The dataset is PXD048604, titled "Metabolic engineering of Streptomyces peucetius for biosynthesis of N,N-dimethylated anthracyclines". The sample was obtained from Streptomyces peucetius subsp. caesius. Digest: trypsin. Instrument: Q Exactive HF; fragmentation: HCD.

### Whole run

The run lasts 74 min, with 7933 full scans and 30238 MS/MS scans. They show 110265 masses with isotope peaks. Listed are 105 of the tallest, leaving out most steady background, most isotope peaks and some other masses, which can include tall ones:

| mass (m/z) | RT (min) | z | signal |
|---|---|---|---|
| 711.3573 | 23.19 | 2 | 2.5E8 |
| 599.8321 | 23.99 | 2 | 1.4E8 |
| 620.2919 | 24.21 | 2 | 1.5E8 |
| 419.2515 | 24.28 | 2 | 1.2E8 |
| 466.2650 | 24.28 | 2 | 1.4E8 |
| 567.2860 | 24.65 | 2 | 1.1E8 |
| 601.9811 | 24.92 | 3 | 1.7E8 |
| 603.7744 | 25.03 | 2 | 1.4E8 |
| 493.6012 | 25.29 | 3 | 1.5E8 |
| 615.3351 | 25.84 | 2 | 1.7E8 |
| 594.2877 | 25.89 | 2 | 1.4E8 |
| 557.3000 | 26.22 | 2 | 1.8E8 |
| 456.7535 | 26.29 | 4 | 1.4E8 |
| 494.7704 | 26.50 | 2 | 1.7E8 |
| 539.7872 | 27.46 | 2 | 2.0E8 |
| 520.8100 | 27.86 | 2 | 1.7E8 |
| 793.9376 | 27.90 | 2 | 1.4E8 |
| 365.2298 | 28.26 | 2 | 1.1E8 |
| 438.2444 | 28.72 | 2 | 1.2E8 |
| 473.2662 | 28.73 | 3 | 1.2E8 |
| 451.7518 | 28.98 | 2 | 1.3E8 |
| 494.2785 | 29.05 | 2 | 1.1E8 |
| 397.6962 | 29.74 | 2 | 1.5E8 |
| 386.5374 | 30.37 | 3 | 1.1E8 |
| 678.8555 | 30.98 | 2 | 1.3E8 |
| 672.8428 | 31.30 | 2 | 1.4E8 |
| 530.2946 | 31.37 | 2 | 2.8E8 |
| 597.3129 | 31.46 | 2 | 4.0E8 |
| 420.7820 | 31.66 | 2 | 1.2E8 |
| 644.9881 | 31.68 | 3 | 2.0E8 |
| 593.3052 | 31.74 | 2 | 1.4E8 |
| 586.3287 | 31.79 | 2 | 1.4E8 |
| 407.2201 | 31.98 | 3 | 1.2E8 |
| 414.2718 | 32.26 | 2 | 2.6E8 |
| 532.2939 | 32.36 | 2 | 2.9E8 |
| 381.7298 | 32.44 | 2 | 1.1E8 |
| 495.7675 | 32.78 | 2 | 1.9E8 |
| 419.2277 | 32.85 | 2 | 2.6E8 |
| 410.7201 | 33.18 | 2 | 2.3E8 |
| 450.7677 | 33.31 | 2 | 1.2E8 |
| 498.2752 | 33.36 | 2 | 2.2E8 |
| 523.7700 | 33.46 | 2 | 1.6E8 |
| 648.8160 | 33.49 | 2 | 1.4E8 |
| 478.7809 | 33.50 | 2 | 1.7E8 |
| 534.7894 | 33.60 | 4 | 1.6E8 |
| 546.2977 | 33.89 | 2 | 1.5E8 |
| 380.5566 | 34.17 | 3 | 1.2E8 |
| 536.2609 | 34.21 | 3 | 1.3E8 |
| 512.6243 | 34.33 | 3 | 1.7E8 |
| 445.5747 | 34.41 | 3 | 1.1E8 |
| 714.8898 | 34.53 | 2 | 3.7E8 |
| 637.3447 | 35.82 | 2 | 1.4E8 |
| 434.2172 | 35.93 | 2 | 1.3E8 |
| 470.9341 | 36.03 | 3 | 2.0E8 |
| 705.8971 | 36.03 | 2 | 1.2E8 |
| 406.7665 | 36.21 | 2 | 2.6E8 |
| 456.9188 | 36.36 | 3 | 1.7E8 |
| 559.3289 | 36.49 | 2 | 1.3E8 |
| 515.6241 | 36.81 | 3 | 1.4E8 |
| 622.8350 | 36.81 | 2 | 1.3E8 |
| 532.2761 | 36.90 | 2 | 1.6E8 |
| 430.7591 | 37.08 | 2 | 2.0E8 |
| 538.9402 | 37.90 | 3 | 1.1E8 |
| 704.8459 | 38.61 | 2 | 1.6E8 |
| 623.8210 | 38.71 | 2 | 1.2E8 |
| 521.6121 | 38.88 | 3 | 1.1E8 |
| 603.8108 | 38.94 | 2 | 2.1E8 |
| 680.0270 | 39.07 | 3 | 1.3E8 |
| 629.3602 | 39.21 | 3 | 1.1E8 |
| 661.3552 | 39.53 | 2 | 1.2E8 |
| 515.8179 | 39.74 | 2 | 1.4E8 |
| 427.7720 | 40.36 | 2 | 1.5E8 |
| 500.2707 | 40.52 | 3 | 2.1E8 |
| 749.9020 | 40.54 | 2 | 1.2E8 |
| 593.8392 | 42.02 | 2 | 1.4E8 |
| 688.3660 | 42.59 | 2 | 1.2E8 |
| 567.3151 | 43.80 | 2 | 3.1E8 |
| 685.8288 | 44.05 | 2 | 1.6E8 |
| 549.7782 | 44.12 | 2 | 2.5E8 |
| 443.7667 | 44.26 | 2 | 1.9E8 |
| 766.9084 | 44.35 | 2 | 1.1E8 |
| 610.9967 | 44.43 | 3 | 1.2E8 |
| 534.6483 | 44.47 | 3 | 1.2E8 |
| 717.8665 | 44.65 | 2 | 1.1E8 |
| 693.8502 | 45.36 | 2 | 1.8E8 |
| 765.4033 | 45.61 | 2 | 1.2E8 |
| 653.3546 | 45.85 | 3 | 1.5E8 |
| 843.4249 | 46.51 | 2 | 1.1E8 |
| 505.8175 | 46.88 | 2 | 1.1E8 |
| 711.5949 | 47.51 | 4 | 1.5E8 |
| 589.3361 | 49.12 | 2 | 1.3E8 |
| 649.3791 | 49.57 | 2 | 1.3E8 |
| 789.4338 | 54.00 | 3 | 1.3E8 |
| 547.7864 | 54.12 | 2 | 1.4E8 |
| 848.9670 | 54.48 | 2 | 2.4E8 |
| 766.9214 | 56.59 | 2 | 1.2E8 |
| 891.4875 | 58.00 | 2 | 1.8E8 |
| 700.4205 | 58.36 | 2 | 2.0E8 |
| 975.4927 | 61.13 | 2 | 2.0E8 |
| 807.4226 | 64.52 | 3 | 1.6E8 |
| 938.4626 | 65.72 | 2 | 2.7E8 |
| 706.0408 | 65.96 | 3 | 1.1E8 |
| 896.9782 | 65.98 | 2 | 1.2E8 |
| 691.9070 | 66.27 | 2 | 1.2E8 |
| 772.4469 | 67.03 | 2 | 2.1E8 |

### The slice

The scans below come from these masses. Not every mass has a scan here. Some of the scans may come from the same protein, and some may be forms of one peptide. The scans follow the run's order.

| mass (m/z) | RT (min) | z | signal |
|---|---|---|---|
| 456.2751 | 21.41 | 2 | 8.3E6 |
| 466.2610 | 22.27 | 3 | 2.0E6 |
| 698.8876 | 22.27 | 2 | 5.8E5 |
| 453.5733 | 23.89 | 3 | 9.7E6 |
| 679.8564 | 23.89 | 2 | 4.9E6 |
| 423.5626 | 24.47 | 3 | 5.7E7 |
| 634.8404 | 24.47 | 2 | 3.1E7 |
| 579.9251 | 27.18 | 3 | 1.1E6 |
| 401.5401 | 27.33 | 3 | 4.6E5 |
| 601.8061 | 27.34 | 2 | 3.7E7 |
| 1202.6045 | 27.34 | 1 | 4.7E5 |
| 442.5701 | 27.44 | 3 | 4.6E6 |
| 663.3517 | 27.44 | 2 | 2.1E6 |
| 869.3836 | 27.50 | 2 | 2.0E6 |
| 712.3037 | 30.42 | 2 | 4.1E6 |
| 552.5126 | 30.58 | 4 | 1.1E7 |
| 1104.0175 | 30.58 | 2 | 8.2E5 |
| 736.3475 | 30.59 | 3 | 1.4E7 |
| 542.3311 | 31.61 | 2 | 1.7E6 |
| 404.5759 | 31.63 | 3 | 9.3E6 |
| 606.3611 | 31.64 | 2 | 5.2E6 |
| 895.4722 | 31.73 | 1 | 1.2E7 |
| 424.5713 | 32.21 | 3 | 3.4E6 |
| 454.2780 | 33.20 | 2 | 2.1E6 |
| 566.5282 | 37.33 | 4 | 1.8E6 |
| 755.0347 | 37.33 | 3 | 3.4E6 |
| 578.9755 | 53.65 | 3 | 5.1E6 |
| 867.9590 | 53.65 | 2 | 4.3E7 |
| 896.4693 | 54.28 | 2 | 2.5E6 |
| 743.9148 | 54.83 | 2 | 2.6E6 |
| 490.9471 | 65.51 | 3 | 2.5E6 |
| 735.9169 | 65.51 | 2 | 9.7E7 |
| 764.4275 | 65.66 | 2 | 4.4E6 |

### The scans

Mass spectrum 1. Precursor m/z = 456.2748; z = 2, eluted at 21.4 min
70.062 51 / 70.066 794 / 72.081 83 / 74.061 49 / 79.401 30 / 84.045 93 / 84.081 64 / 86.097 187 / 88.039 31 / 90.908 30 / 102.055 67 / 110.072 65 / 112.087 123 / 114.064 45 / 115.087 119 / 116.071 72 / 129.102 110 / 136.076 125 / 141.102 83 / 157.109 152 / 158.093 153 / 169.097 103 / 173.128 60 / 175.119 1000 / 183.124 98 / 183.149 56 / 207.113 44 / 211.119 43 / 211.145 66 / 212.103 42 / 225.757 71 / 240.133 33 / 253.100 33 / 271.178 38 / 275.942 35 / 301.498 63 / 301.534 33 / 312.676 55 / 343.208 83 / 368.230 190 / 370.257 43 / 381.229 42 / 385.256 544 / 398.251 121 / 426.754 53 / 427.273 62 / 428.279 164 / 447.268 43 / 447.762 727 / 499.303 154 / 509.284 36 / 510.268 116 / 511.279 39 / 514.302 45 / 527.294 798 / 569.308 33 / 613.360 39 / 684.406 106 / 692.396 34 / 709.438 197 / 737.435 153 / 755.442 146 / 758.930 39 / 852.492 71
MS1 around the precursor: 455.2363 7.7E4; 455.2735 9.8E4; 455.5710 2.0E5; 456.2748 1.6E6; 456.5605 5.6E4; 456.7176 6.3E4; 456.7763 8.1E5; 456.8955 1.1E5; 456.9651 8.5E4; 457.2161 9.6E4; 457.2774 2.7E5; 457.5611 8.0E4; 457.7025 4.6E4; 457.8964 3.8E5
Fragment ions:
175.119 y1 +R
385.256 y3 +PL
514.302 y4 +E
684.406 y6 +AV
755.442 y7 +A
398.251 b4
527.294 b5 +E
312.676 b6++ +P
737.435 b7 +L
157.109 y1-H2O
158.093 y1-NH3
271.178 y2-NH3
368.230 y3-NH3
211.119 b2-NH3
381.229 b4-NH3
509.284 b5-H2O
510.268 b5-NH3
370.257 a4
499.303 a5
709.438 a7
447.268 p-H2O++
447.762 p-NH3++
183.149 int PL-CO
211.145 int PL
70.066 Imm-P
72.081 Imm-V
84.045 Imm-E-H2O
86.097 Imm-L/I
102.055 Imm-E
112.087 Imm-R-NH3
Rank 1: RAAVEPLR (very strong)

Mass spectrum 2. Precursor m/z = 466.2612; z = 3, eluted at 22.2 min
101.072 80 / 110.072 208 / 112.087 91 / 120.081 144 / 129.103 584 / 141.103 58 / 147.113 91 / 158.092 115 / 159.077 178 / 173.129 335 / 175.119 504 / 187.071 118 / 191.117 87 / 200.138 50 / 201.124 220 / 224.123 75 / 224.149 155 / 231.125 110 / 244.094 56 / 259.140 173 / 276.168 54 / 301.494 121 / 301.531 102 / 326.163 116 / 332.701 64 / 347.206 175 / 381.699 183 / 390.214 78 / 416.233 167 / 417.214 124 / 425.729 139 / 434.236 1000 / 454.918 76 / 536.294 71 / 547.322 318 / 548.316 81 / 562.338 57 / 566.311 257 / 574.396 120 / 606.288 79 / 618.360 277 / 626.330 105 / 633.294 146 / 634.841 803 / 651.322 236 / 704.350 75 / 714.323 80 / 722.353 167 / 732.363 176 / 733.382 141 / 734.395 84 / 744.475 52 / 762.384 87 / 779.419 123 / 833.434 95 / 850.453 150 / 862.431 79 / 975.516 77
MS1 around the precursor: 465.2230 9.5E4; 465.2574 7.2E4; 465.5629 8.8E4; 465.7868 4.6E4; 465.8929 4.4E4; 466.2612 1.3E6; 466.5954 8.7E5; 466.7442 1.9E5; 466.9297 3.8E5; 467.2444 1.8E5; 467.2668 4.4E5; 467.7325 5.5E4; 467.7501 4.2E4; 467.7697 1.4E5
Fragment ions:
175.119 y1 +R
276.168 y2 +T
347.206 y3 +A
434.236 y4 +S
547.322 y5 +I
618.360 y6 +A
733.382 y7 +D
862.431 y8 +E
975.516 y9 +L
566.311 y10++ +R
634.841 y11++ +H
332.701 b5++
779.419 b6 +D
390.214 b6++
850.453 b7 +A
425.729 b7++
158.092 y1-NH3
259.140 y2-NH3
417.214 y4-NH3
626.330 y11-NH3++
762.384 b6-NH3
381.699 b6-NH3++
833.434 b7-NH3
159.077 int SA
173.129 int IS-CO
187.071 int DA
201.124 int IS
536.294 int HRLE
110.072 Imm-H
112.087 Imm-R-NH3
Rank 1: KHRLEDAISATR (very strong)

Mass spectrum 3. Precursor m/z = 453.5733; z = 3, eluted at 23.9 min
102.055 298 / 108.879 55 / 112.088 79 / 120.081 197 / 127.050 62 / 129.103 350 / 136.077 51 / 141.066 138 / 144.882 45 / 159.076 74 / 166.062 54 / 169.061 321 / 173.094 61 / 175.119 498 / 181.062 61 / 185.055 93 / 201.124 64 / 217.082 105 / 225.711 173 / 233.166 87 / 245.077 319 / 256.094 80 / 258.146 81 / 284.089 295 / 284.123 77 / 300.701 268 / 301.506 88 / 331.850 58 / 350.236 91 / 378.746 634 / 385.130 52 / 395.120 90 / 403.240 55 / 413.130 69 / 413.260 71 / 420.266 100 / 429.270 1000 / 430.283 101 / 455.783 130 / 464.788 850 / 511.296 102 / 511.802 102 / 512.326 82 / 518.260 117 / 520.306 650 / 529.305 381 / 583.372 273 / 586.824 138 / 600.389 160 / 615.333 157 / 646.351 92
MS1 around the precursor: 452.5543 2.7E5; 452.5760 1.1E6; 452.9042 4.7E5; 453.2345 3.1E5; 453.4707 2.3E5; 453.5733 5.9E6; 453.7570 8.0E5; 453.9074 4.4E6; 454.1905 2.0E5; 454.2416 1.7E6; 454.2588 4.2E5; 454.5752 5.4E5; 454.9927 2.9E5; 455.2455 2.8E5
Fragment ions:
175.119 y1 +R
430.283 y3 +VR
600.389 y5 +AV
300.701 y5++
350.236 y6++ +V
378.746 y7++ +G
429.270 y8++ +T
464.788 y9++ +A
529.305 y10++ +E
586.824 y11++ +D
615.333 y12++ +G
413.260 y3-NH3
512.326 y4-NH3
583.372 y5-NH3
420.266 y8-H2O++
455.783 y9-H2O++
520.306 y10-H2O++
169.061 b2-H2O
284.089 b3-H2O
413.130 b4-H2O
102.055 a1
159.076 a2
173.094 int AT
217.082 int DE-CO
245.077 int DE
258.146 int TGV
112.088 Imm-R-NH3
Rank 1: EGDEATGVAVVRR (very strong)

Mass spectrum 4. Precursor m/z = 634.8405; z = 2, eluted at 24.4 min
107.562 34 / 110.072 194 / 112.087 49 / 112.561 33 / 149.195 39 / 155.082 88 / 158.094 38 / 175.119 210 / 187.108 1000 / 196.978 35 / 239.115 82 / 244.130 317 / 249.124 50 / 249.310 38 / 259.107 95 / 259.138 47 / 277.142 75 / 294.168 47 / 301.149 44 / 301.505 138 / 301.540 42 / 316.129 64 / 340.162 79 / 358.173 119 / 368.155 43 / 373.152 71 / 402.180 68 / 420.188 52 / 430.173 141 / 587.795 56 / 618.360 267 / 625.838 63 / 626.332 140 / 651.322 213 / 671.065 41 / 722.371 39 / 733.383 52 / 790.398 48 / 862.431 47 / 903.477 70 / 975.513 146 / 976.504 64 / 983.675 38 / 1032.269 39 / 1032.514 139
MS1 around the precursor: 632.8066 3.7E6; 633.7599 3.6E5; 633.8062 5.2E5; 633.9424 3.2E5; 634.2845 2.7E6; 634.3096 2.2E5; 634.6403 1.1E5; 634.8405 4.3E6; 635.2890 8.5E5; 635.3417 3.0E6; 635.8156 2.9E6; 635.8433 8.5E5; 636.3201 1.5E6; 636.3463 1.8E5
Relative to scan 2, the neutral mass is about 128.10 Da lighter. Shared peaks include scan 2's y1, y6, y7, y8 and y9. Shifted by that mass: that scan's b6 to 651.322 (b5 here).
Fragment ions:
175.119 y1 +R
618.360 y6
733.383 y7 +D
862.431 y8 +E
975.513 y9 +L
294.168 b2 +HR
651.322 b5 +LED
158.094 y1-NH3
259.138 y2-NH3
277.142 b2-NH3
625.838 p-H2O++
626.332 p-NH3++
110.072 Imm-H
112.087 Imm-R-NH3
Rank 1: HRLEDAISATR (very strong)

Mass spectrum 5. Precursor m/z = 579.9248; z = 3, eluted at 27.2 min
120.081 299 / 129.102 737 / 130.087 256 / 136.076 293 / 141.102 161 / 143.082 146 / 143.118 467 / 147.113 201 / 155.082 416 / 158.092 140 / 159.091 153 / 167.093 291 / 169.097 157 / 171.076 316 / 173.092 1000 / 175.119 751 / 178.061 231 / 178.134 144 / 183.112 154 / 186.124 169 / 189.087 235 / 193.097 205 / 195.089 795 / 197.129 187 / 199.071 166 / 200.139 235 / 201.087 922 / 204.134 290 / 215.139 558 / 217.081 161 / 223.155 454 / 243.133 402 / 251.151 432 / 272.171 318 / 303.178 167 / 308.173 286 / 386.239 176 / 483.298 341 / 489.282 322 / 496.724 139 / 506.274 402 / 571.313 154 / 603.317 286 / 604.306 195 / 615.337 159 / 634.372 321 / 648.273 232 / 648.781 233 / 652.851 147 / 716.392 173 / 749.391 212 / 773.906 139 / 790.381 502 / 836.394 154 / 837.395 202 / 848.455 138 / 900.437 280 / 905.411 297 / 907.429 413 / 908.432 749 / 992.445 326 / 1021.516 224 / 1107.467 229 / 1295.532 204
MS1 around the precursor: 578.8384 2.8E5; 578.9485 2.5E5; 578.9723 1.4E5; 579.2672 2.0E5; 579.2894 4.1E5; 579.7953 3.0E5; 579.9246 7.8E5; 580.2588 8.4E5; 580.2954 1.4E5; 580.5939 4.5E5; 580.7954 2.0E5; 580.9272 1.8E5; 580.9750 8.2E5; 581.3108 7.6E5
Fragment ions:
147.113 y1 +K
167.093 y2++ +E[+57.0215]
489.282 y3 +R
604.306 y4 +D
790.381 y5 +W
905.411 y6 +D
992.445 y7 +S
496.724 y7++
1107.467 y8 +D
1295.532 y10 +ST
648.273 y10++
201.087 b2 +AE
129.102 y1-H2O
130.087 y1-NH3
173.092 a2
159.091 Imm-W
Rank 1: AEIESTDSDWDRE[+57.0215]K (moderate)

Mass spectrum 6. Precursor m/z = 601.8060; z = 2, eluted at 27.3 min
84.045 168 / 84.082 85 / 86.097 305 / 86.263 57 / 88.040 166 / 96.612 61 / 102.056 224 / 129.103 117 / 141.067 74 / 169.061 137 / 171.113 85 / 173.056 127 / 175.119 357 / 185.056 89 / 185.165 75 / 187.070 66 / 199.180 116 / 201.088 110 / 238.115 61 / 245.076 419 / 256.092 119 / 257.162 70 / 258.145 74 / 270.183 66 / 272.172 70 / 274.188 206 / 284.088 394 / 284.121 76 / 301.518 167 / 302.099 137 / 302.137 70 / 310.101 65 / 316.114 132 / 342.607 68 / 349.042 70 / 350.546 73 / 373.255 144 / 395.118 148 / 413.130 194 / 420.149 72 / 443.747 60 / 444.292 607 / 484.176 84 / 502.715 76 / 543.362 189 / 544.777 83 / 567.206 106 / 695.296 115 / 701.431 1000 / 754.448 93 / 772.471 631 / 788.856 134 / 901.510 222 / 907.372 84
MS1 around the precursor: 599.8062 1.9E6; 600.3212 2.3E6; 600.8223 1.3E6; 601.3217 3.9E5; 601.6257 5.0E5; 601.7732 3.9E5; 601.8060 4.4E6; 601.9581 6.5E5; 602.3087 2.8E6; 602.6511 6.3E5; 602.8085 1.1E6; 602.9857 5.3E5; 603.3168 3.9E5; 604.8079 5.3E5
Relative to scan 3, this peptide measures about 156.10 Da lighter. Shared peaks include that scan's y1. Moved by the same mass: that scan's y3 to 274.188 (y2 here), y5 to 444.292 (y4 here).
Fragment ions:
175.119 y1 +R
274.188 y2 +V
373.255 y3 +V
444.292 y4 +A
543.362 y5 +V
701.431 y7 +TG
772.471 y8 +A
901.510 y9 +E
187.070 b2 +EG
302.099 b3 +D
257.162 y2-NH3
169.061 b2-H2O
284.088 b3-H2O
413.130 b4-H2O
102.056 a1
171.113 int VA
173.056 int GD
201.088 int EA
245.076 int DE
258.145 int TGV
270.183 int VAV
302.137 int EAT
316.114 int DEA
84.045 Imm-E-H2O
88.040 Imm-D
Rank 1: EGDEATGVAVVR (very strong)

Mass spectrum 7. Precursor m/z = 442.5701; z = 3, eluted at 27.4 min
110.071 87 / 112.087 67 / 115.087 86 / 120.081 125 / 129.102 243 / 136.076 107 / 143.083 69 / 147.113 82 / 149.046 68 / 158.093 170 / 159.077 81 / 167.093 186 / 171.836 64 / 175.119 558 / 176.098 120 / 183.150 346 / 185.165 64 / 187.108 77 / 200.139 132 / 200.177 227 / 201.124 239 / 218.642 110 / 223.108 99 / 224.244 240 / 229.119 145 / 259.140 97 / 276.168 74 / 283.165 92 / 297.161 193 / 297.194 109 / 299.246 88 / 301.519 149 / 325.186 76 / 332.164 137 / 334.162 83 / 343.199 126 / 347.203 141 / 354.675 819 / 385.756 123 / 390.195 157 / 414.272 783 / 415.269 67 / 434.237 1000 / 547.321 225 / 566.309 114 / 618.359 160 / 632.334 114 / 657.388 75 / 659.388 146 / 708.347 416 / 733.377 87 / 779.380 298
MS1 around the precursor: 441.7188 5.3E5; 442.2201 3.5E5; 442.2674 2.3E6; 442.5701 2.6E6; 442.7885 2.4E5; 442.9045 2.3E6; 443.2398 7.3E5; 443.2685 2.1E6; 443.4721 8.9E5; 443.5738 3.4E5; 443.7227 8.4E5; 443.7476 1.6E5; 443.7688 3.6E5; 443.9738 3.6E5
Compared with scan 4, the neutral mass is about 57.02 Da heavier. The peaks in common include that scan's y1, y6 and y7. Shifted by that mass: that scan's b5 to 708.347.
Fragment ions:
175.119 y1 +R
276.168 y2 +T
347.203 y3 +A
434.237 y4 +S
547.321 y5 +I
618.359 y6 +A
733.377 y7 +D
566.309 y10++ +RLE
176.098 b2++ +[+57.0215]-HR
297.161 b4++ +LE
708.347 b5 +D
354.675 b5++
779.380 b6 +A
390.195 b6++
158.093 y1-NH3
259.140 y2-NH3
334.162 b2-NH3
167.093 a1
159.077 int SA
201.124 int IS
343.199 int AISA
110.071 Imm-H
112.087 Imm-R-NH3
Rank 1: [+57.0215]-HRLEDAISATR (strong)

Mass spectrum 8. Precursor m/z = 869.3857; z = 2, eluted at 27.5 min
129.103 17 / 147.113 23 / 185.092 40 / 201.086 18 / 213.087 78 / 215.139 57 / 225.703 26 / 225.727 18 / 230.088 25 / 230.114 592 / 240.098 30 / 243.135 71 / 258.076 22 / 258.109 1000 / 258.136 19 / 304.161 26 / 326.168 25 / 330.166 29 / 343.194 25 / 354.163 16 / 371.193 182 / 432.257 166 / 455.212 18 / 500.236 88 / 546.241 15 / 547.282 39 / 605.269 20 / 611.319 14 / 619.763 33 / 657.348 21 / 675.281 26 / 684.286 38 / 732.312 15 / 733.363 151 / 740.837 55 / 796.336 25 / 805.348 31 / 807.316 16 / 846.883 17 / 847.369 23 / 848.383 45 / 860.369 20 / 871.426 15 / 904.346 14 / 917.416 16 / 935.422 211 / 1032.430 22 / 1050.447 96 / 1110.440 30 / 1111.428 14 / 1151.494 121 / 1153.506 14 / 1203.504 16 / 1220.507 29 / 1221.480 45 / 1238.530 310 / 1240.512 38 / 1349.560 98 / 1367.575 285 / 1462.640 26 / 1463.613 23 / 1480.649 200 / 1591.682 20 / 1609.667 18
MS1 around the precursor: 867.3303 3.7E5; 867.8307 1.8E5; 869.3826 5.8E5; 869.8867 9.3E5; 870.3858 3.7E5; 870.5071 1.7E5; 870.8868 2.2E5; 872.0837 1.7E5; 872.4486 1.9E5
Fragment ions:
147.113 y1 +K
432.257 y3 +RE
547.282 y4 +D
733.363 y5 +W
848.383 y6 +D
935.422 y7 +S
1050.447 y8 +D
1151.494 y9 +T
1238.530 y10 +S
619.763 y10++
1367.575 y11 +E
684.286 y11++
1480.649 y12 +I
740.837 y12++
805.348 y13++ +E
258.109 b2 +[+57.0215]-AE
371.193 b3 +I
500.236 b4 +E
796.336 b13++
129.103 y1-H2O
917.416 y7-H2O
1032.430 y8-H2O
1220.507 y10-H2O
1349.560 y11-H2O
675.281 y11-H2O++
1462.640 y12-H2O
1463.613 y12-NH3
732.312 y12-NH3++
240.098 b2-H2O
230.114 a2
343.194 a3
860.369 p-H2O++
215.139 int EI-CO
243.135 int EI
330.166 int IES
Rank 1: [+57.0215]-AEIESTDSDWDREK (moderate)

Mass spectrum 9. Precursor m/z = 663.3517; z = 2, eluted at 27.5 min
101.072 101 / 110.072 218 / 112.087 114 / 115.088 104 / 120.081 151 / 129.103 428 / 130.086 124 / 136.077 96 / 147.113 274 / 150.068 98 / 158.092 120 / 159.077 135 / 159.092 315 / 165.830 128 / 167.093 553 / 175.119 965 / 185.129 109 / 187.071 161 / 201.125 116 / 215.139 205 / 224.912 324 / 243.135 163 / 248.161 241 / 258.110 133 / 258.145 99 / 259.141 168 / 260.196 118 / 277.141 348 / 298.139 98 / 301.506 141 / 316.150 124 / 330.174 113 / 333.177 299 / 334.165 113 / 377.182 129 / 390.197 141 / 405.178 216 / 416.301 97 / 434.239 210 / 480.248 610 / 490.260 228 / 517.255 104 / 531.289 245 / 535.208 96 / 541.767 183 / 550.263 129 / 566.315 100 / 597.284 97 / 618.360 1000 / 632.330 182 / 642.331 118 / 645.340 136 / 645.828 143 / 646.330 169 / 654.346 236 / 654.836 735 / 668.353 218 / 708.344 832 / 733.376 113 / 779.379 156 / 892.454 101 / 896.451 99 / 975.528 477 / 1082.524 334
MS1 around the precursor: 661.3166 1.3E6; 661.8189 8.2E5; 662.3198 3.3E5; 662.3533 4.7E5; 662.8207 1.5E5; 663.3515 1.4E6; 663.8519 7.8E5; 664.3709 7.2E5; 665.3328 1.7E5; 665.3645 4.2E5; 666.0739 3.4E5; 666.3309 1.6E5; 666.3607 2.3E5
Same neutral mass as scan 7, in a different charge state and at about the same time. The peaks in common include that scan's b5, b6, b6++, y1, y4, y6, y7 and y10++.
Fragment ions:
175.119 y1 +R
434.239 y4 +SAT
618.360 y6 +AI
733.376 y7 +D
975.528 y9 +LE
566.315 y10++ +R
708.344 b5
779.379 b6 +A
390.197 b6++
892.454 b7 +I
490.260 b8++ +S
158.092 y1-NH3
259.141 y2-NH3
330.174 y3-NH3
333.177 b2-H2O
334.165 b2-NH3
517.255 b9-NH3++
167.093 a1
654.346 p-H2O++
654.836 p-NH3++
159.077 int SA
185.129 int AI
187.071 int DA
201.125 int IS
215.139 int LE-CO
243.135 int LE
110.072 Imm-H
112.087 Imm-R-NH3
Rank 1: [+57.0215]-HRLEDAISATR (weak); alternatively H[+57.0215]RLEDAISATR (very weak)
Too few site-determining ions to place the modification firmly.

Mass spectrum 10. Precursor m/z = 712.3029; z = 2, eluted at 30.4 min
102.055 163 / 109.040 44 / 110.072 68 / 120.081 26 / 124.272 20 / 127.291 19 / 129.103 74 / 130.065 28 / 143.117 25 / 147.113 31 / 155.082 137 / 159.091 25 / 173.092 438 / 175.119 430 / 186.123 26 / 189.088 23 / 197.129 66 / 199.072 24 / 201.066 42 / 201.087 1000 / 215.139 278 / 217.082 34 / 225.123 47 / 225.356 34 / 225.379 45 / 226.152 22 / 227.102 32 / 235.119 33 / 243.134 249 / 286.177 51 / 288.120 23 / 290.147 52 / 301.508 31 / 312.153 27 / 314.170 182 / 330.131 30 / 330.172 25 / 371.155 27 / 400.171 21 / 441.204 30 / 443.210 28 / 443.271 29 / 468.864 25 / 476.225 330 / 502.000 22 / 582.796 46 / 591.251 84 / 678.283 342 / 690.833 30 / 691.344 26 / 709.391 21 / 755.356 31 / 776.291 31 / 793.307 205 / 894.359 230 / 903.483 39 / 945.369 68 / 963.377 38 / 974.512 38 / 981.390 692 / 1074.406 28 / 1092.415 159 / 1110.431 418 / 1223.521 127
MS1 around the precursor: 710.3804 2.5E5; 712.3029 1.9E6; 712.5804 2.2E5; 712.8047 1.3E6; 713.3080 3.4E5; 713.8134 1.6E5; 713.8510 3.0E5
Fragment ions:
175.119 y1 +R
290.147 y2 +D
476.225 y3 +W
591.251 y4 +D
678.283 y5 +S
793.307 y6 +D
894.359 y7 +T
981.390 y8 +S
1110.431 y9 +E
1223.521 y10 +I
201.087 b2 +AE
314.170 b3 +I
443.210 b4 +E
776.291 y6-NH3
963.377 y8-H2O
1092.415 y9-H2O
173.092 a2
286.177 a3
189.088 int ST
199.072 int ES-H2O
215.139 int EI-CO
217.082 int ES
225.123 int EI-H2O
243.134 int EI
102.055 Imm-E
159.091 Imm-W
Rank 1: AEIESTDSDWDR (very strong)

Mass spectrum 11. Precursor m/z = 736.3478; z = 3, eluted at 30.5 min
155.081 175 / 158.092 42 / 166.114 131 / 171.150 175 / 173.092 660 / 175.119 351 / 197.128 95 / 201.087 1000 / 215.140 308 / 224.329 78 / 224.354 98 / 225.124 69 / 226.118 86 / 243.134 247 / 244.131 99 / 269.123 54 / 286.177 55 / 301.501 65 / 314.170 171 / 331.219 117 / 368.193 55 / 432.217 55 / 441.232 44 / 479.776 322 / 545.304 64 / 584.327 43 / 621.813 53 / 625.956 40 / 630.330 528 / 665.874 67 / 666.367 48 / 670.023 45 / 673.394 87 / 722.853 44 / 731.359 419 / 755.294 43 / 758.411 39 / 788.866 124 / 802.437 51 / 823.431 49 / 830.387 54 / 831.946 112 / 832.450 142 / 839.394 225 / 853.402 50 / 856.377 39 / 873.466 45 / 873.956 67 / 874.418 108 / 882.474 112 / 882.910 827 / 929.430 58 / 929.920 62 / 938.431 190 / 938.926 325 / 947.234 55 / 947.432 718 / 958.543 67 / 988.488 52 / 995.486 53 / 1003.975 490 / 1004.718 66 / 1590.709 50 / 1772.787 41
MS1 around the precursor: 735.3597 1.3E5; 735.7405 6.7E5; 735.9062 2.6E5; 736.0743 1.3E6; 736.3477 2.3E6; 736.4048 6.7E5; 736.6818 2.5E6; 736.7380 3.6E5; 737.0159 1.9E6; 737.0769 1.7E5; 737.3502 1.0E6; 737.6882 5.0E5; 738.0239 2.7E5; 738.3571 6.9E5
Against scan 10, this peptide measures about 783.43 Da heavier. Shared peaks include that scan's b2, b3 and y1.
Fragment ions:
175.119 y1 +R
432.217 y3 +QE
545.304 y4 +L
673.394 y5 +K
802.437 y6 +E
958.543 y7 +R
479.776 y7++
630.330 y9++ +WD
731.359 y11++ +SD
788.866 y12++ +D
839.394 y13++ +T
882.910 y14++ +S
947.432 y15++ +E
1003.975 y16++ +I
201.087 b2 +AE
314.170 b3 +I
158.092 y1-NH3
621.813 y9-NH3++
722.853 y11-NH3++
830.387 y13-H2O++
938.431 y15-H2O++
938.926 y15-NH3++
173.092 a2
286.177 a3
215.140 int EI-CO
225.124 int EI-H2O
243.134 int EI
Rank 1: AEIESTDSDWDREKLQER (very strong)

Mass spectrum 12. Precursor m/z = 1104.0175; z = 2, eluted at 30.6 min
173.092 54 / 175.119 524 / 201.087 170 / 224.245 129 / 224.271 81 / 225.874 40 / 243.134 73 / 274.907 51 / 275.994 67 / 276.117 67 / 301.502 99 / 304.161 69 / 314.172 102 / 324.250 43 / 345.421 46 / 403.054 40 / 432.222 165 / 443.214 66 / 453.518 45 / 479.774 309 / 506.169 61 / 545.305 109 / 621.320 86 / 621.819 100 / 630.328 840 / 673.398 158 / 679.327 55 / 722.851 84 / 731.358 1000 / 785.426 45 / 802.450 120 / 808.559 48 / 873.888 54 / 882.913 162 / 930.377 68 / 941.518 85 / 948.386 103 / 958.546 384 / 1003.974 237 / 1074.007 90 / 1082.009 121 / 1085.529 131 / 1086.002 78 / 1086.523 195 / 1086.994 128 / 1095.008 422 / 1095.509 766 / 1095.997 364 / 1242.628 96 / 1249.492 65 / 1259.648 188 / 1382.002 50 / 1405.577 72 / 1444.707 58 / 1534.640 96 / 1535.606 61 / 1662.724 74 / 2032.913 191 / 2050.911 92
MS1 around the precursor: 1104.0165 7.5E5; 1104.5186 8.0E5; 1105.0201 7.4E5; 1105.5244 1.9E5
The same neutral mass as scan 11, in a different charge state and at about the same time. Recurring here: that scan's y4, y5, y6, y7, y9++, y11++, y14++ and y16++.
Fragment ions:
175.119 y1 +R
304.161 y2 +E
432.222 y3 +Q
545.305 y4 +L
673.398 y5 +K
802.450 y6 +E
958.546 y7 +R
1259.648 y9 +WD
630.328 y9++
731.358 y11++ +SD
882.913 y14++ +STD
1003.974 y16++ +IE
201.087 b2 +AE
314.172 b3 +I
443.214 b4 +E
948.386 b9
1249.492 b11 +WD
1405.577 b12 +R
1534.640 b13 +E
1662.724 b14 +K
2032.913 b17 +LQE
785.426 y6-NH3
941.518 y7-NH3
1242.628 y9-NH3
621.320 y9-H2O++
621.819 y9-NH3++
679.327 y10-NH3++
722.851 y11-NH3++
930.377 b9-H2O
173.092 a2
1095.008 p-H2O++
1095.509 p-NH3++
243.134 int EI
Rank 1: AEIESTDSDWDREKLQER (very strong)

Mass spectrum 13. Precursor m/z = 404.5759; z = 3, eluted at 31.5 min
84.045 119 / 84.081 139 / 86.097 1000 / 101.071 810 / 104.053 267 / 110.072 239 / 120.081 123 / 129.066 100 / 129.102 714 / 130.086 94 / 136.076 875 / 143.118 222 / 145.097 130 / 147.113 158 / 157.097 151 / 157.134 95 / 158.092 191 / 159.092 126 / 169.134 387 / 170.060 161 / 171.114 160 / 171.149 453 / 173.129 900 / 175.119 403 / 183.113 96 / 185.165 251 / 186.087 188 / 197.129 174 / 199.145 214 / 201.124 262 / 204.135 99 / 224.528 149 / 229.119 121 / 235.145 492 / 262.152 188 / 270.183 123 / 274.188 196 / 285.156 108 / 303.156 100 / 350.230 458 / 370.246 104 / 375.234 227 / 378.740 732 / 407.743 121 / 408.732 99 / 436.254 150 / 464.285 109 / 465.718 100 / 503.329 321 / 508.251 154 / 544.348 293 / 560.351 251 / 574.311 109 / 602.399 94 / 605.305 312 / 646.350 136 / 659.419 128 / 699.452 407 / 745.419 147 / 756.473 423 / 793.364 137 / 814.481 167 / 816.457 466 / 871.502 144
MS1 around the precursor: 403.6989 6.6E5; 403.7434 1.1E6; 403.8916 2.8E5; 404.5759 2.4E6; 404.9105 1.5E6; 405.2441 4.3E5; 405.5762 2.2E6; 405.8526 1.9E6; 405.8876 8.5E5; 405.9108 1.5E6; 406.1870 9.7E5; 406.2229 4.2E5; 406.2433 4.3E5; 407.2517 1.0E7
Fragment ions:
175.119 y1 +R
375.234 y3 +VT
503.329 y4 +K
602.399 y5 +V
699.452 y6 +P
350.230 y6++
814.481 y7 +D
407.743 y7++
464.285 y8++ +I
129.066 b1 +[+57.0215]-A
186.087 b2 +G
285.156 b3 +V
101.071 a1
158.092 a2
270.183 int GVI
84.081 Imm-K-NH3
86.097 Imm-L/I
Rank 1: [+57.0215]-AGVIDPVKVTR (moderate)

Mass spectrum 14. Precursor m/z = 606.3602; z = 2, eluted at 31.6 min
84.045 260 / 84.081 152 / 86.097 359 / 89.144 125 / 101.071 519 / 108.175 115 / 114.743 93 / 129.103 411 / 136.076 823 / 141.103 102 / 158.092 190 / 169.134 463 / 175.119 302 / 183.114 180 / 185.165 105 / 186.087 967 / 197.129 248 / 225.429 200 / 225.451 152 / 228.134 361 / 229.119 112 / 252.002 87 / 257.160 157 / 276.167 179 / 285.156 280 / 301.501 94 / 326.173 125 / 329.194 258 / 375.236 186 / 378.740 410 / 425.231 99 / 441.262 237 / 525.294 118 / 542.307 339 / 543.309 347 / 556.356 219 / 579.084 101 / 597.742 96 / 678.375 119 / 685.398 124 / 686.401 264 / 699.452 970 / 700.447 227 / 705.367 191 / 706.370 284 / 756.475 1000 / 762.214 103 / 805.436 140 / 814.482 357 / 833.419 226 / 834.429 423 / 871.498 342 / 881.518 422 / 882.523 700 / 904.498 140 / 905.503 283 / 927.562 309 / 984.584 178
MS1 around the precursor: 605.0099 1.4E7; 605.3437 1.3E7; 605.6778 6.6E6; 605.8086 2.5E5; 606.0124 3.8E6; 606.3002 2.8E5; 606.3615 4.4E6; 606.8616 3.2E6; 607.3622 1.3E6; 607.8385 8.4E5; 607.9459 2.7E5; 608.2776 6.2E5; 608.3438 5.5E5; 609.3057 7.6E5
Fragment ions:
175.119 y1 +R
276.167 y2 +T
375.236 y3 +V
699.452 y6 +PVK
814.482 y7 +D
927.562 y8 +I
186.087 b2 +[+57.0215]-AG
285.156 b3 +V
101.071 a1
158.092 a2
257.160 a3
326.173 int IDP
84.081 Imm-K-NH3
86.097 Imm-L/I
Rank 1: [+57.0215]-AGVIDPVKVTR (weak); alternatively AGVIDPVK[+57.0215]VTR (very weak)
Too few site-determining ions to place the modification firmly.

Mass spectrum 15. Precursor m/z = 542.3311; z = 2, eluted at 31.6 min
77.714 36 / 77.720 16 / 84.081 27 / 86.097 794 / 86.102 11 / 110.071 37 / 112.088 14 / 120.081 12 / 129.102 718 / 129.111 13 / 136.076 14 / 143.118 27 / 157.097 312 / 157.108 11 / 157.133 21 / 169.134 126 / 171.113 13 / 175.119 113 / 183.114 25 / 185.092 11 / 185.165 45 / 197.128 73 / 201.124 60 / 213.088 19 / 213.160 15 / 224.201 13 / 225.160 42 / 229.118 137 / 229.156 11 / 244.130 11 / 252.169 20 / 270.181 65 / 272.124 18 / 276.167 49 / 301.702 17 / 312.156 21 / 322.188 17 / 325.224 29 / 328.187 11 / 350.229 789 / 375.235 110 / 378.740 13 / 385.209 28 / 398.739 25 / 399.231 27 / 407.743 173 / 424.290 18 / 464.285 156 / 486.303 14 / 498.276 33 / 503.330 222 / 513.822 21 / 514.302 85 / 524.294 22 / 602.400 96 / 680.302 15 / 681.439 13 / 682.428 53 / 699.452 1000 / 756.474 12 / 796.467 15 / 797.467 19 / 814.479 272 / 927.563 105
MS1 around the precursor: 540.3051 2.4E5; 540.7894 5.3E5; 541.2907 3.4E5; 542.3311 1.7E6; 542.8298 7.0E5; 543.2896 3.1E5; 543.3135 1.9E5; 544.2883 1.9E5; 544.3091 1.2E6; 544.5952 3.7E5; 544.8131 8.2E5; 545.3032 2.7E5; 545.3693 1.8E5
Fragment ions:
175.119 y1 +R
276.167 y2 +T
375.235 y3 +V
503.330 y4 +K
602.400 y5 +V
301.702 y5++
699.452 y6 +P
350.229 y6++
814.479 y7 +D
407.743 y7++
927.563 y8 +I
464.285 y8++
513.822 y9++ +V
157.097 b2 +GV
270.181 b3 +I
385.209 b4 +D
157.108 y1-H2O
486.303 y4-NH3
681.439 y6-H2O
682.428 y6-NH3
796.467 y7-H2O
398.739 y7-H2O++
399.231 y7-NH3++
252.169 b3-H2O
129.102 a2
169.134 int PV-CO
183.114 int VT-H2O
185.092 int DP-CO
185.165 int VI-CO
197.128 int PV
201.124 int VT
213.088 int DP
213.160 int VI
229.118 int ID
312.156 int DPV
325.224 int PVK
328.187 int VID
424.290 int PVKV
84.081 Imm-K-NH3
86.097 Imm-L/I
112.088 Imm-R-NH3
Rank 1: GVIDPVKVTR (very strong)

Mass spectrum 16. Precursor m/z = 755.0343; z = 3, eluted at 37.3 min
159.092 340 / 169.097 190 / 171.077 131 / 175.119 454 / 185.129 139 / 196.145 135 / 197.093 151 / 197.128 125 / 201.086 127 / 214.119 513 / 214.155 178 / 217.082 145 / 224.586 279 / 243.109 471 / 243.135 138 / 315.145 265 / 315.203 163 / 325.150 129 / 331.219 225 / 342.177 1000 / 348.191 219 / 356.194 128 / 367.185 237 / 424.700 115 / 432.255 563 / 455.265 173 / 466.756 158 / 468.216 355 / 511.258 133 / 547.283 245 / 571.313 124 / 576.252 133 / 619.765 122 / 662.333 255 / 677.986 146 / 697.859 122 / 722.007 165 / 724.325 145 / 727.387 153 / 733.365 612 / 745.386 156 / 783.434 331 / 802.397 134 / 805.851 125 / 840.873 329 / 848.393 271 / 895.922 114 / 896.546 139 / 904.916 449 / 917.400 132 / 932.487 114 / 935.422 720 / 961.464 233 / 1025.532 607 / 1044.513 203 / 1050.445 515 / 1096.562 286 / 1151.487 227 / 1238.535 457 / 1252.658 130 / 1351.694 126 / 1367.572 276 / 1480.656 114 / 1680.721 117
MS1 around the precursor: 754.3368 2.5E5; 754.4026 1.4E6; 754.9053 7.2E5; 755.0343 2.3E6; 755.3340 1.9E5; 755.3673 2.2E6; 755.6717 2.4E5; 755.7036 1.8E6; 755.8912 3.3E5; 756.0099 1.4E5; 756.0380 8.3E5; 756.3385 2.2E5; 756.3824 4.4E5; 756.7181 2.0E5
Fragment ions:
432.255 y3 +REK
547.283 y4 +D
733.365 y5 +W
367.185 y5++
848.393 y6 +D
424.700 y6++
935.422 y7 +S
468.216 y7++
1050.445 y8 +D
1151.487 y9 +T
576.252 y9++
1238.535 y10 +S
619.765 y10++
1367.572 y11 +E
1480.656 y12 +I
1680.721 y14 +AE
840.873 y14++
904.916 y15++ +K
961.464 y16++ +I
722.007 y18+++ +NQ
214.119 b2 +VN
342.177 b3 +Q
455.265 b4 +I
783.434 b7 +KAE
917.400 y7-H2O
895.922 y15-H2O++
197.093 b2-NH3
325.150 b3-NH3
201.086 int AE
217.082 int ES
243.109 int NQ
243.135 int EI
356.194 int NQI
159.092 Imm-W
Rank 1: VNQIKAEIESTDSDWDREK (very strong)

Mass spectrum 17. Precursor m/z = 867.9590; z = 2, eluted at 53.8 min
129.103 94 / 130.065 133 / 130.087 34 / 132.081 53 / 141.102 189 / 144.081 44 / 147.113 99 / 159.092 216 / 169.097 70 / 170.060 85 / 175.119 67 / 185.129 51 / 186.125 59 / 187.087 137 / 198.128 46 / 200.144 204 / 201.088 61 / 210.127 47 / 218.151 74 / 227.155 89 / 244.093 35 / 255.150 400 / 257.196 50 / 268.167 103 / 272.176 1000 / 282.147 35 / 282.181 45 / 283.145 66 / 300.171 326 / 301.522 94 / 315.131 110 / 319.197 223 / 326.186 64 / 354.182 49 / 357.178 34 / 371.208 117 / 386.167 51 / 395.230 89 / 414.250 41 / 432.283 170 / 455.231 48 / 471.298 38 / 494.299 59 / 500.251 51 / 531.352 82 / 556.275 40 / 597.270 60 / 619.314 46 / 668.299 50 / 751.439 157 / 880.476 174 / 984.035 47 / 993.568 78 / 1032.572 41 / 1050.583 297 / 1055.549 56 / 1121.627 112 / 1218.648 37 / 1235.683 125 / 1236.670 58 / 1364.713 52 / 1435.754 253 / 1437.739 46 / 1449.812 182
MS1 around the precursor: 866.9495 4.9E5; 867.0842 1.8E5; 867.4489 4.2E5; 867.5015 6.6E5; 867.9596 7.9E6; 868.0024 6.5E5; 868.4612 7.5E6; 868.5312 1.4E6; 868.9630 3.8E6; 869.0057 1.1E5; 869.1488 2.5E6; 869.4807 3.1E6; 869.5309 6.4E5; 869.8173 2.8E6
Fragment ions:
147.113 y1 +K
218.151 y2 +A
319.197 y3 +T
432.283 y4 +I
531.352 y5 +V
751.439 y7 +GY
880.476 y8 +E
993.568 y9 +L
1050.583 y10 +G
1121.627 y11 +A
1235.683 y12 +N
1364.713 y13 +E
1435.754 y14 +A
300.171 b2 +WI
371.208 b3 +A
500.251 b4 +E
129.103 y1-H2O
130.087 y1-NH3
1032.572 y10-H2O
1218.648 y12-NH3
597.270 b5-NH3
668.299 b6-NH3
272.176 a2
185.129 int IA
201.088 int AE
244.093 int EN
315.131 int AEN
357.178 int GLEG
386.167 int AENA
159.092 Imm-W
Rank 1: WIAENAGLEGYVITAK (very strong)

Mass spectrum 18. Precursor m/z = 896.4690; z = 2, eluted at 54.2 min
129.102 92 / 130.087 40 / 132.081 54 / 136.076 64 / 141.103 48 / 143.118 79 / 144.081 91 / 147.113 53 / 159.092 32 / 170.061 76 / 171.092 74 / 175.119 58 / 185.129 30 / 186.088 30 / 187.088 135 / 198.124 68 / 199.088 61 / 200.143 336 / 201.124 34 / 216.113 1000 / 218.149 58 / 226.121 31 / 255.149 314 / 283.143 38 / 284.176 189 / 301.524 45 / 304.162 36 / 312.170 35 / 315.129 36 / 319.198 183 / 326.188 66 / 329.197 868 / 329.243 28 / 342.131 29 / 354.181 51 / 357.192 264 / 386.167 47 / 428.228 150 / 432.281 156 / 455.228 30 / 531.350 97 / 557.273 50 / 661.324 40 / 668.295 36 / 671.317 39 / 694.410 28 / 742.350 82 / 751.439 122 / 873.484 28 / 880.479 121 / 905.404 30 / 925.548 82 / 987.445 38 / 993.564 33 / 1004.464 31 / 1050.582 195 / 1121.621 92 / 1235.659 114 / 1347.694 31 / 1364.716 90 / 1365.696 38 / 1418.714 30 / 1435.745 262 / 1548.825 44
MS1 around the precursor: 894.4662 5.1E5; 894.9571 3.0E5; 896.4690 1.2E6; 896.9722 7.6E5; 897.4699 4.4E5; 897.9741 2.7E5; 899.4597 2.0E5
Compared with scan 17, this peptide measures about 57.02 Da heavier. Recurring here: that scan's y7, y8, y9, y10, y11, y12, y13 and y14. Moved by the same mass: scan 17's b2 to 357.192, b3 to 428.228, b4 to 557.273.
Fragment ions:
147.113 y1 +K
218.149 y2 +A
319.198 y3 +T
432.281 y4 +I
531.350 y5 +V
694.410 y6 +Y
751.439 y7 +G
880.479 y8 +E
993.564 y9 +L
1050.582 y10 +G
1121.621 y11 +A
1235.659 y12 +N
1364.716 y13 +E
1435.745 y14 +A
1548.825 y15 +I
357.192 b2 +[+57.0215]-WI
428.228 b3 +A
557.273 b4 +E
671.317 b5 +N
742.350 b6 +A
129.102 y1-H2O
130.087 y1-NH3
201.124 y2-NH3
1347.694 y13-NH3
1418.714 y14-NH3
216.113 a1
329.197 a2
185.129 int IA
186.088 int NA
315.129 int AEN
386.167 int AENA
136.076 Imm-Y
159.092 Imm-W
Rank 1: [+57.0215]-WIAENAGLEGYVITAK (moderate)

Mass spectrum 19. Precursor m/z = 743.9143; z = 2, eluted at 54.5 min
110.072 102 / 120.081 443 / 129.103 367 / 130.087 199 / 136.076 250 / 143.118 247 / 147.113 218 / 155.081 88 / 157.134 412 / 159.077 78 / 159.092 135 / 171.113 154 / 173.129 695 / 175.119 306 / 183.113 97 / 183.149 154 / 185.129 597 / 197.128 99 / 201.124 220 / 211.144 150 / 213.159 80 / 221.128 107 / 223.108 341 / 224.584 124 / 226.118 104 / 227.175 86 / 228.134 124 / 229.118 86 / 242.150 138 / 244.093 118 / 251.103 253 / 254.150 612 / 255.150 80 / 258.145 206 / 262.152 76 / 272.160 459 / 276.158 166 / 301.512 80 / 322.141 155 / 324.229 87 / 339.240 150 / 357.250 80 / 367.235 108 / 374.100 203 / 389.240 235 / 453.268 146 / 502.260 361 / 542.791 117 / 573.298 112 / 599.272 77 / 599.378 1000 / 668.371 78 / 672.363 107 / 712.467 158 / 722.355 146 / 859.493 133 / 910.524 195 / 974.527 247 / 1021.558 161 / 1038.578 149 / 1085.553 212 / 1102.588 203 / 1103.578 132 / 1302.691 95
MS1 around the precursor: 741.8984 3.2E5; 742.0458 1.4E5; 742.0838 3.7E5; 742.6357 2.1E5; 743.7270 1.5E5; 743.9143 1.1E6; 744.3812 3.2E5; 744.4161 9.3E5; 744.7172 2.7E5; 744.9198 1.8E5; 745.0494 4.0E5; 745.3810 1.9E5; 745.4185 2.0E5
Fragment ions:
147.113 y1 +K
276.158 y2 +E
389.240 y3 +L
599.378 y5 +PL
712.467 y6 +L
859.493 y7 +M[+15.9949]
974.527 y8 +D
1102.588 y9 +Q
1302.691 y11 +SI
185.129 b2 +IA
272.160 b3 +S
129.103 y1-H2O
130.087 y1-NH3
258.145 y2-H2O
910.524 y8-CH4SO
1085.553 y9-NH3
542.791 y9-H2O++
254.150 b3-H2O
367.235 b4-H2O
157.134 a2
159.077 int AS
173.129 int SI-CO
183.113 int SI-H2O
183.149 int LP-CO
201.124 int SI
211.144 int LP
227.175 int LL
242.150 int IQ
244.093 int QD
324.229 int LPL
453.268 int PLLE
Rank 1: IASIQDM[+15.9949]LPLLEK (very strong)

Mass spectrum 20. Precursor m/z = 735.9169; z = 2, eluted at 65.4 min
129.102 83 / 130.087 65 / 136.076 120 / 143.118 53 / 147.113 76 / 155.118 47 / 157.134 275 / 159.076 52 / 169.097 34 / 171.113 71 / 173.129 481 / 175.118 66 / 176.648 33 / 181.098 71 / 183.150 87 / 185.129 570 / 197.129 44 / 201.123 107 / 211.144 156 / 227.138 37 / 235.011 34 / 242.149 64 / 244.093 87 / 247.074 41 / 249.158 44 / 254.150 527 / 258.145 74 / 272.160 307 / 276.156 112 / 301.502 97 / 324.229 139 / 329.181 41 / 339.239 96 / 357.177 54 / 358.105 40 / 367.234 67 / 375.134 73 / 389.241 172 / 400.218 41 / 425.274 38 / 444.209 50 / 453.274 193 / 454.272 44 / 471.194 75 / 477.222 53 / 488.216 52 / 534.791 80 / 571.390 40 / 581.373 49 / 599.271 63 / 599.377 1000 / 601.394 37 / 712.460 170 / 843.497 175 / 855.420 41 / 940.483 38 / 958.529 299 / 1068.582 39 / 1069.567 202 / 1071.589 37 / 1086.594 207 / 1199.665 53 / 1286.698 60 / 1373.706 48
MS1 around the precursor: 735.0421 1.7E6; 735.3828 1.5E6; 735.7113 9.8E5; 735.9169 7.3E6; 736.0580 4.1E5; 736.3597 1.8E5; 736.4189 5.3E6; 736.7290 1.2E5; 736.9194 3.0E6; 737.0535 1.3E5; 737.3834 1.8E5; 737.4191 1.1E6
Compared with scan 19, the neutral mass is about 15.99 Da lighter. Shared peaks include that scan's b2, b3, y1, y2, y3, y5 and y6. Shifted by that mass: scan 19's y7 to 843.497, y8 to 958.529, y9 to 1086.594, y11 to 1286.698.
Fragment ions:
147.113 y1 +K
276.156 y2 +E
389.241 y3 +L
599.377 y5 +PL
712.460 y6 +L
843.497 y7 +M
958.529 y8 +D
1086.594 y9 +Q
1199.665 y10 +I
1286.698 y11 +S
185.129 b2 +IA
272.160 b3 +S
129.102 y1-H2O
130.087 y1-NH3
258.145 y2-H2O
581.373 y5-H2O
1068.582 y9-H2O
1069.567 y9-NH3
534.791 y9-H2O++
254.150 b3-H2O
367.234 b4-H2O
855.420 b8-NH3
157.134 a2
159.076 int AS
173.129 int SI-CO
183.150 int LP-CO
201.123 int SI
211.144 int LP
242.149 int IQ
244.093 int QD
247.074 int DM
324.229 int LPL
329.181 int SIQ
357.177 int IQD
375.134 int QDM
400.218 int ASIQ
444.209 int SIQD
453.274 int PLLE
488.216 int IQDM
Rank 1: IASIQDMLPLLEK (very strong)

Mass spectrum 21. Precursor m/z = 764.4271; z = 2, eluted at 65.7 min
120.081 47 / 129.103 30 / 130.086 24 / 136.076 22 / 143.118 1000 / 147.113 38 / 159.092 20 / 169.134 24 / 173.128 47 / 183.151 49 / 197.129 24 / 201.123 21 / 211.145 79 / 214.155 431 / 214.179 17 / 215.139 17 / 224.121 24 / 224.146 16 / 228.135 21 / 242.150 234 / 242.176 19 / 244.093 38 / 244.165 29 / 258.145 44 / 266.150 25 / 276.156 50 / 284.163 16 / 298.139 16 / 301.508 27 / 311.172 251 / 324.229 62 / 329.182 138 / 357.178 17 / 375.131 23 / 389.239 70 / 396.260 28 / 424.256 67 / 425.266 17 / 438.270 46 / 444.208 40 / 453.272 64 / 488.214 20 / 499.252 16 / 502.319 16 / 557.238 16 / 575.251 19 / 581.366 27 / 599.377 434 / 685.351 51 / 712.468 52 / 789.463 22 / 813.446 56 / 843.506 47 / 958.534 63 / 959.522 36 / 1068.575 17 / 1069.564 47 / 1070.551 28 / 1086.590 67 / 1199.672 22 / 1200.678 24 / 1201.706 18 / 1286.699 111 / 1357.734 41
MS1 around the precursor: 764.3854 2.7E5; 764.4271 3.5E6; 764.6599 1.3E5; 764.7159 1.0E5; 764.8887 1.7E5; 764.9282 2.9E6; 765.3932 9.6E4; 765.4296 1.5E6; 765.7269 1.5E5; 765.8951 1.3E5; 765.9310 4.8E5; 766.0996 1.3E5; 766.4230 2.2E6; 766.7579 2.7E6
Compared with scan 20, the neutral mass is about 57.02 Da heavier. Shared peaks include that scan's y3, y5, y6, y7, y8, y9, y10 and y11. Shifted by that mass: scan 20's b2 to 242.150, b3 to 329.182.
Fragment ions:
147.113 y1 +K
276.156 y2 +E
389.239 y3 +L
502.319 y4 +L
599.377 y5 +P
712.468 y6 +L
843.506 y7 +M
958.534 y8 +D
1086.590 y9 +Q
1199.672 y10 +I
1286.699 y11 +S
1357.734 y12 +A
242.150 b2 +[+57.0215]-IA
329.182 b3 +S
685.351 b6 +IQD
129.103 y1-H2O
130.086 y1-NH3
258.145 y2-H2O
581.366 y5-H2O
1068.575 y9-H2O
1069.564 y9-NH3
311.172 b3-H2O
424.256 b4-H2O
143.118 a1
214.155 a2
173.128 int SI-CO
183.151 int LP-CO
201.123 int SI
211.145 int LP
244.093 int QD
324.229 int LPL
357.178 int IQD
375.131 int QDM
444.208 int SIQD
453.272 int PLLE
488.214 int IQDM
1200.678 y10 13C
Rank 1: [+57.0215]-IASIQDMLPLLEK (strong)

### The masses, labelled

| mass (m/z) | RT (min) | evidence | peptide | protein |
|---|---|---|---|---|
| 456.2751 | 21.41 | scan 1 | RAAVEPLR | groL |
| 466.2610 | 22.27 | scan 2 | KHRLEDAISATR | groL |
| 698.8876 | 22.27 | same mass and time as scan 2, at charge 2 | KHRLEDAISATR | groL |
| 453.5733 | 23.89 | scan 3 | EGDEATGVAVVRR | groL |
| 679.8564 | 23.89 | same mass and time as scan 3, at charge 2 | EGDEATGVAVVRR | groL |
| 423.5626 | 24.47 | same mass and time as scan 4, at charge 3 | HRLEDAISATR | groL |
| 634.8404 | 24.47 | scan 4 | HRLEDAISATR | groL |
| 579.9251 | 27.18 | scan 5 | AEIESTDSDWDRE[+57.0215]K (uncertain) | groL, if the peptide is right |
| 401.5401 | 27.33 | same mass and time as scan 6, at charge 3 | EGDEATGVAVVR | groL |
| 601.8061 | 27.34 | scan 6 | EGDEATGVAVVR | groL |
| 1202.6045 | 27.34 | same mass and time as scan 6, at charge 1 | EGDEATGVAVVR | groL |
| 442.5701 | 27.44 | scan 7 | [+57.0215]-HRLEDAISATR | groL |
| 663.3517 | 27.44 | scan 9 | [+57.0215]-HRLEDAISATR (site uncertain) | groL |
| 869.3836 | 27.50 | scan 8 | [+57.0215]-AEIESTDSDWDREK (uncertain) | groL, if the peptide is right |
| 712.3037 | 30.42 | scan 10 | AEIESTDSDWDR | groL |
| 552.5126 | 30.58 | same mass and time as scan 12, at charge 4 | AEIESTDSDWDREKLQER | groL |
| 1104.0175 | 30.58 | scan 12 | AEIESTDSDWDREKLQER | groL |
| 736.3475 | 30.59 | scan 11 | AEIESTDSDWDREKLQER | groL |
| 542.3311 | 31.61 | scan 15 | GVIDPVKVTR | groL |
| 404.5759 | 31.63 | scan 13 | [+57.0215]-AGVIDPVKVTR (uncertain) | groL, if the peptide is right |
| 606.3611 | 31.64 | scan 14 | [+57.0215]-AGVIDPVKVTR (only a guess) | groL, if the peptide is right |
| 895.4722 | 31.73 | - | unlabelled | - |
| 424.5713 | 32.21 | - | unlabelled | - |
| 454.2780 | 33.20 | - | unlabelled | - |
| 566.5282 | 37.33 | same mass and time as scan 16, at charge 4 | VNQIKAEIESTDSDWDREK | groL |
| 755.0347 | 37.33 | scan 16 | VNQIKAEIESTDSDWDREK | groL |
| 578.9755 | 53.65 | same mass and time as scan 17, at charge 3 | WIAENAGLEGYVITAK | groL |
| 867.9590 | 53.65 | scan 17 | WIAENAGLEGYVITAK | groL |
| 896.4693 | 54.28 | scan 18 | [+57.0215]-WIAENAGLEGYVITAK (uncertain) | groL, if the peptide is right |
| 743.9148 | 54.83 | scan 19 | IASIQDM[+15.9949]LPLLEK | groL |
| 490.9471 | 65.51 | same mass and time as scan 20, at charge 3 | IASIQDMLPLLEK | groL |
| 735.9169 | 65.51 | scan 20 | IASIQDMLPLLEK | groL |
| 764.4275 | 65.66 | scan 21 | [+57.0215]-IASIQDMLPLLEK | groL |

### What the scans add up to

- Scans 1, 2, 3, 4, 6, 7, 9, 10, 11, 12, 15, 16, 17, 19, 20 and 21: 11 peptides of Chaperonin GroEL (groL, A0ABY6IDB0). These scans cover residues 225-237, 346-368, 393-404, 433-468 and 492-501 of its 542 residues. Scans 5, 8, 13, 14 and 18 may belong here too.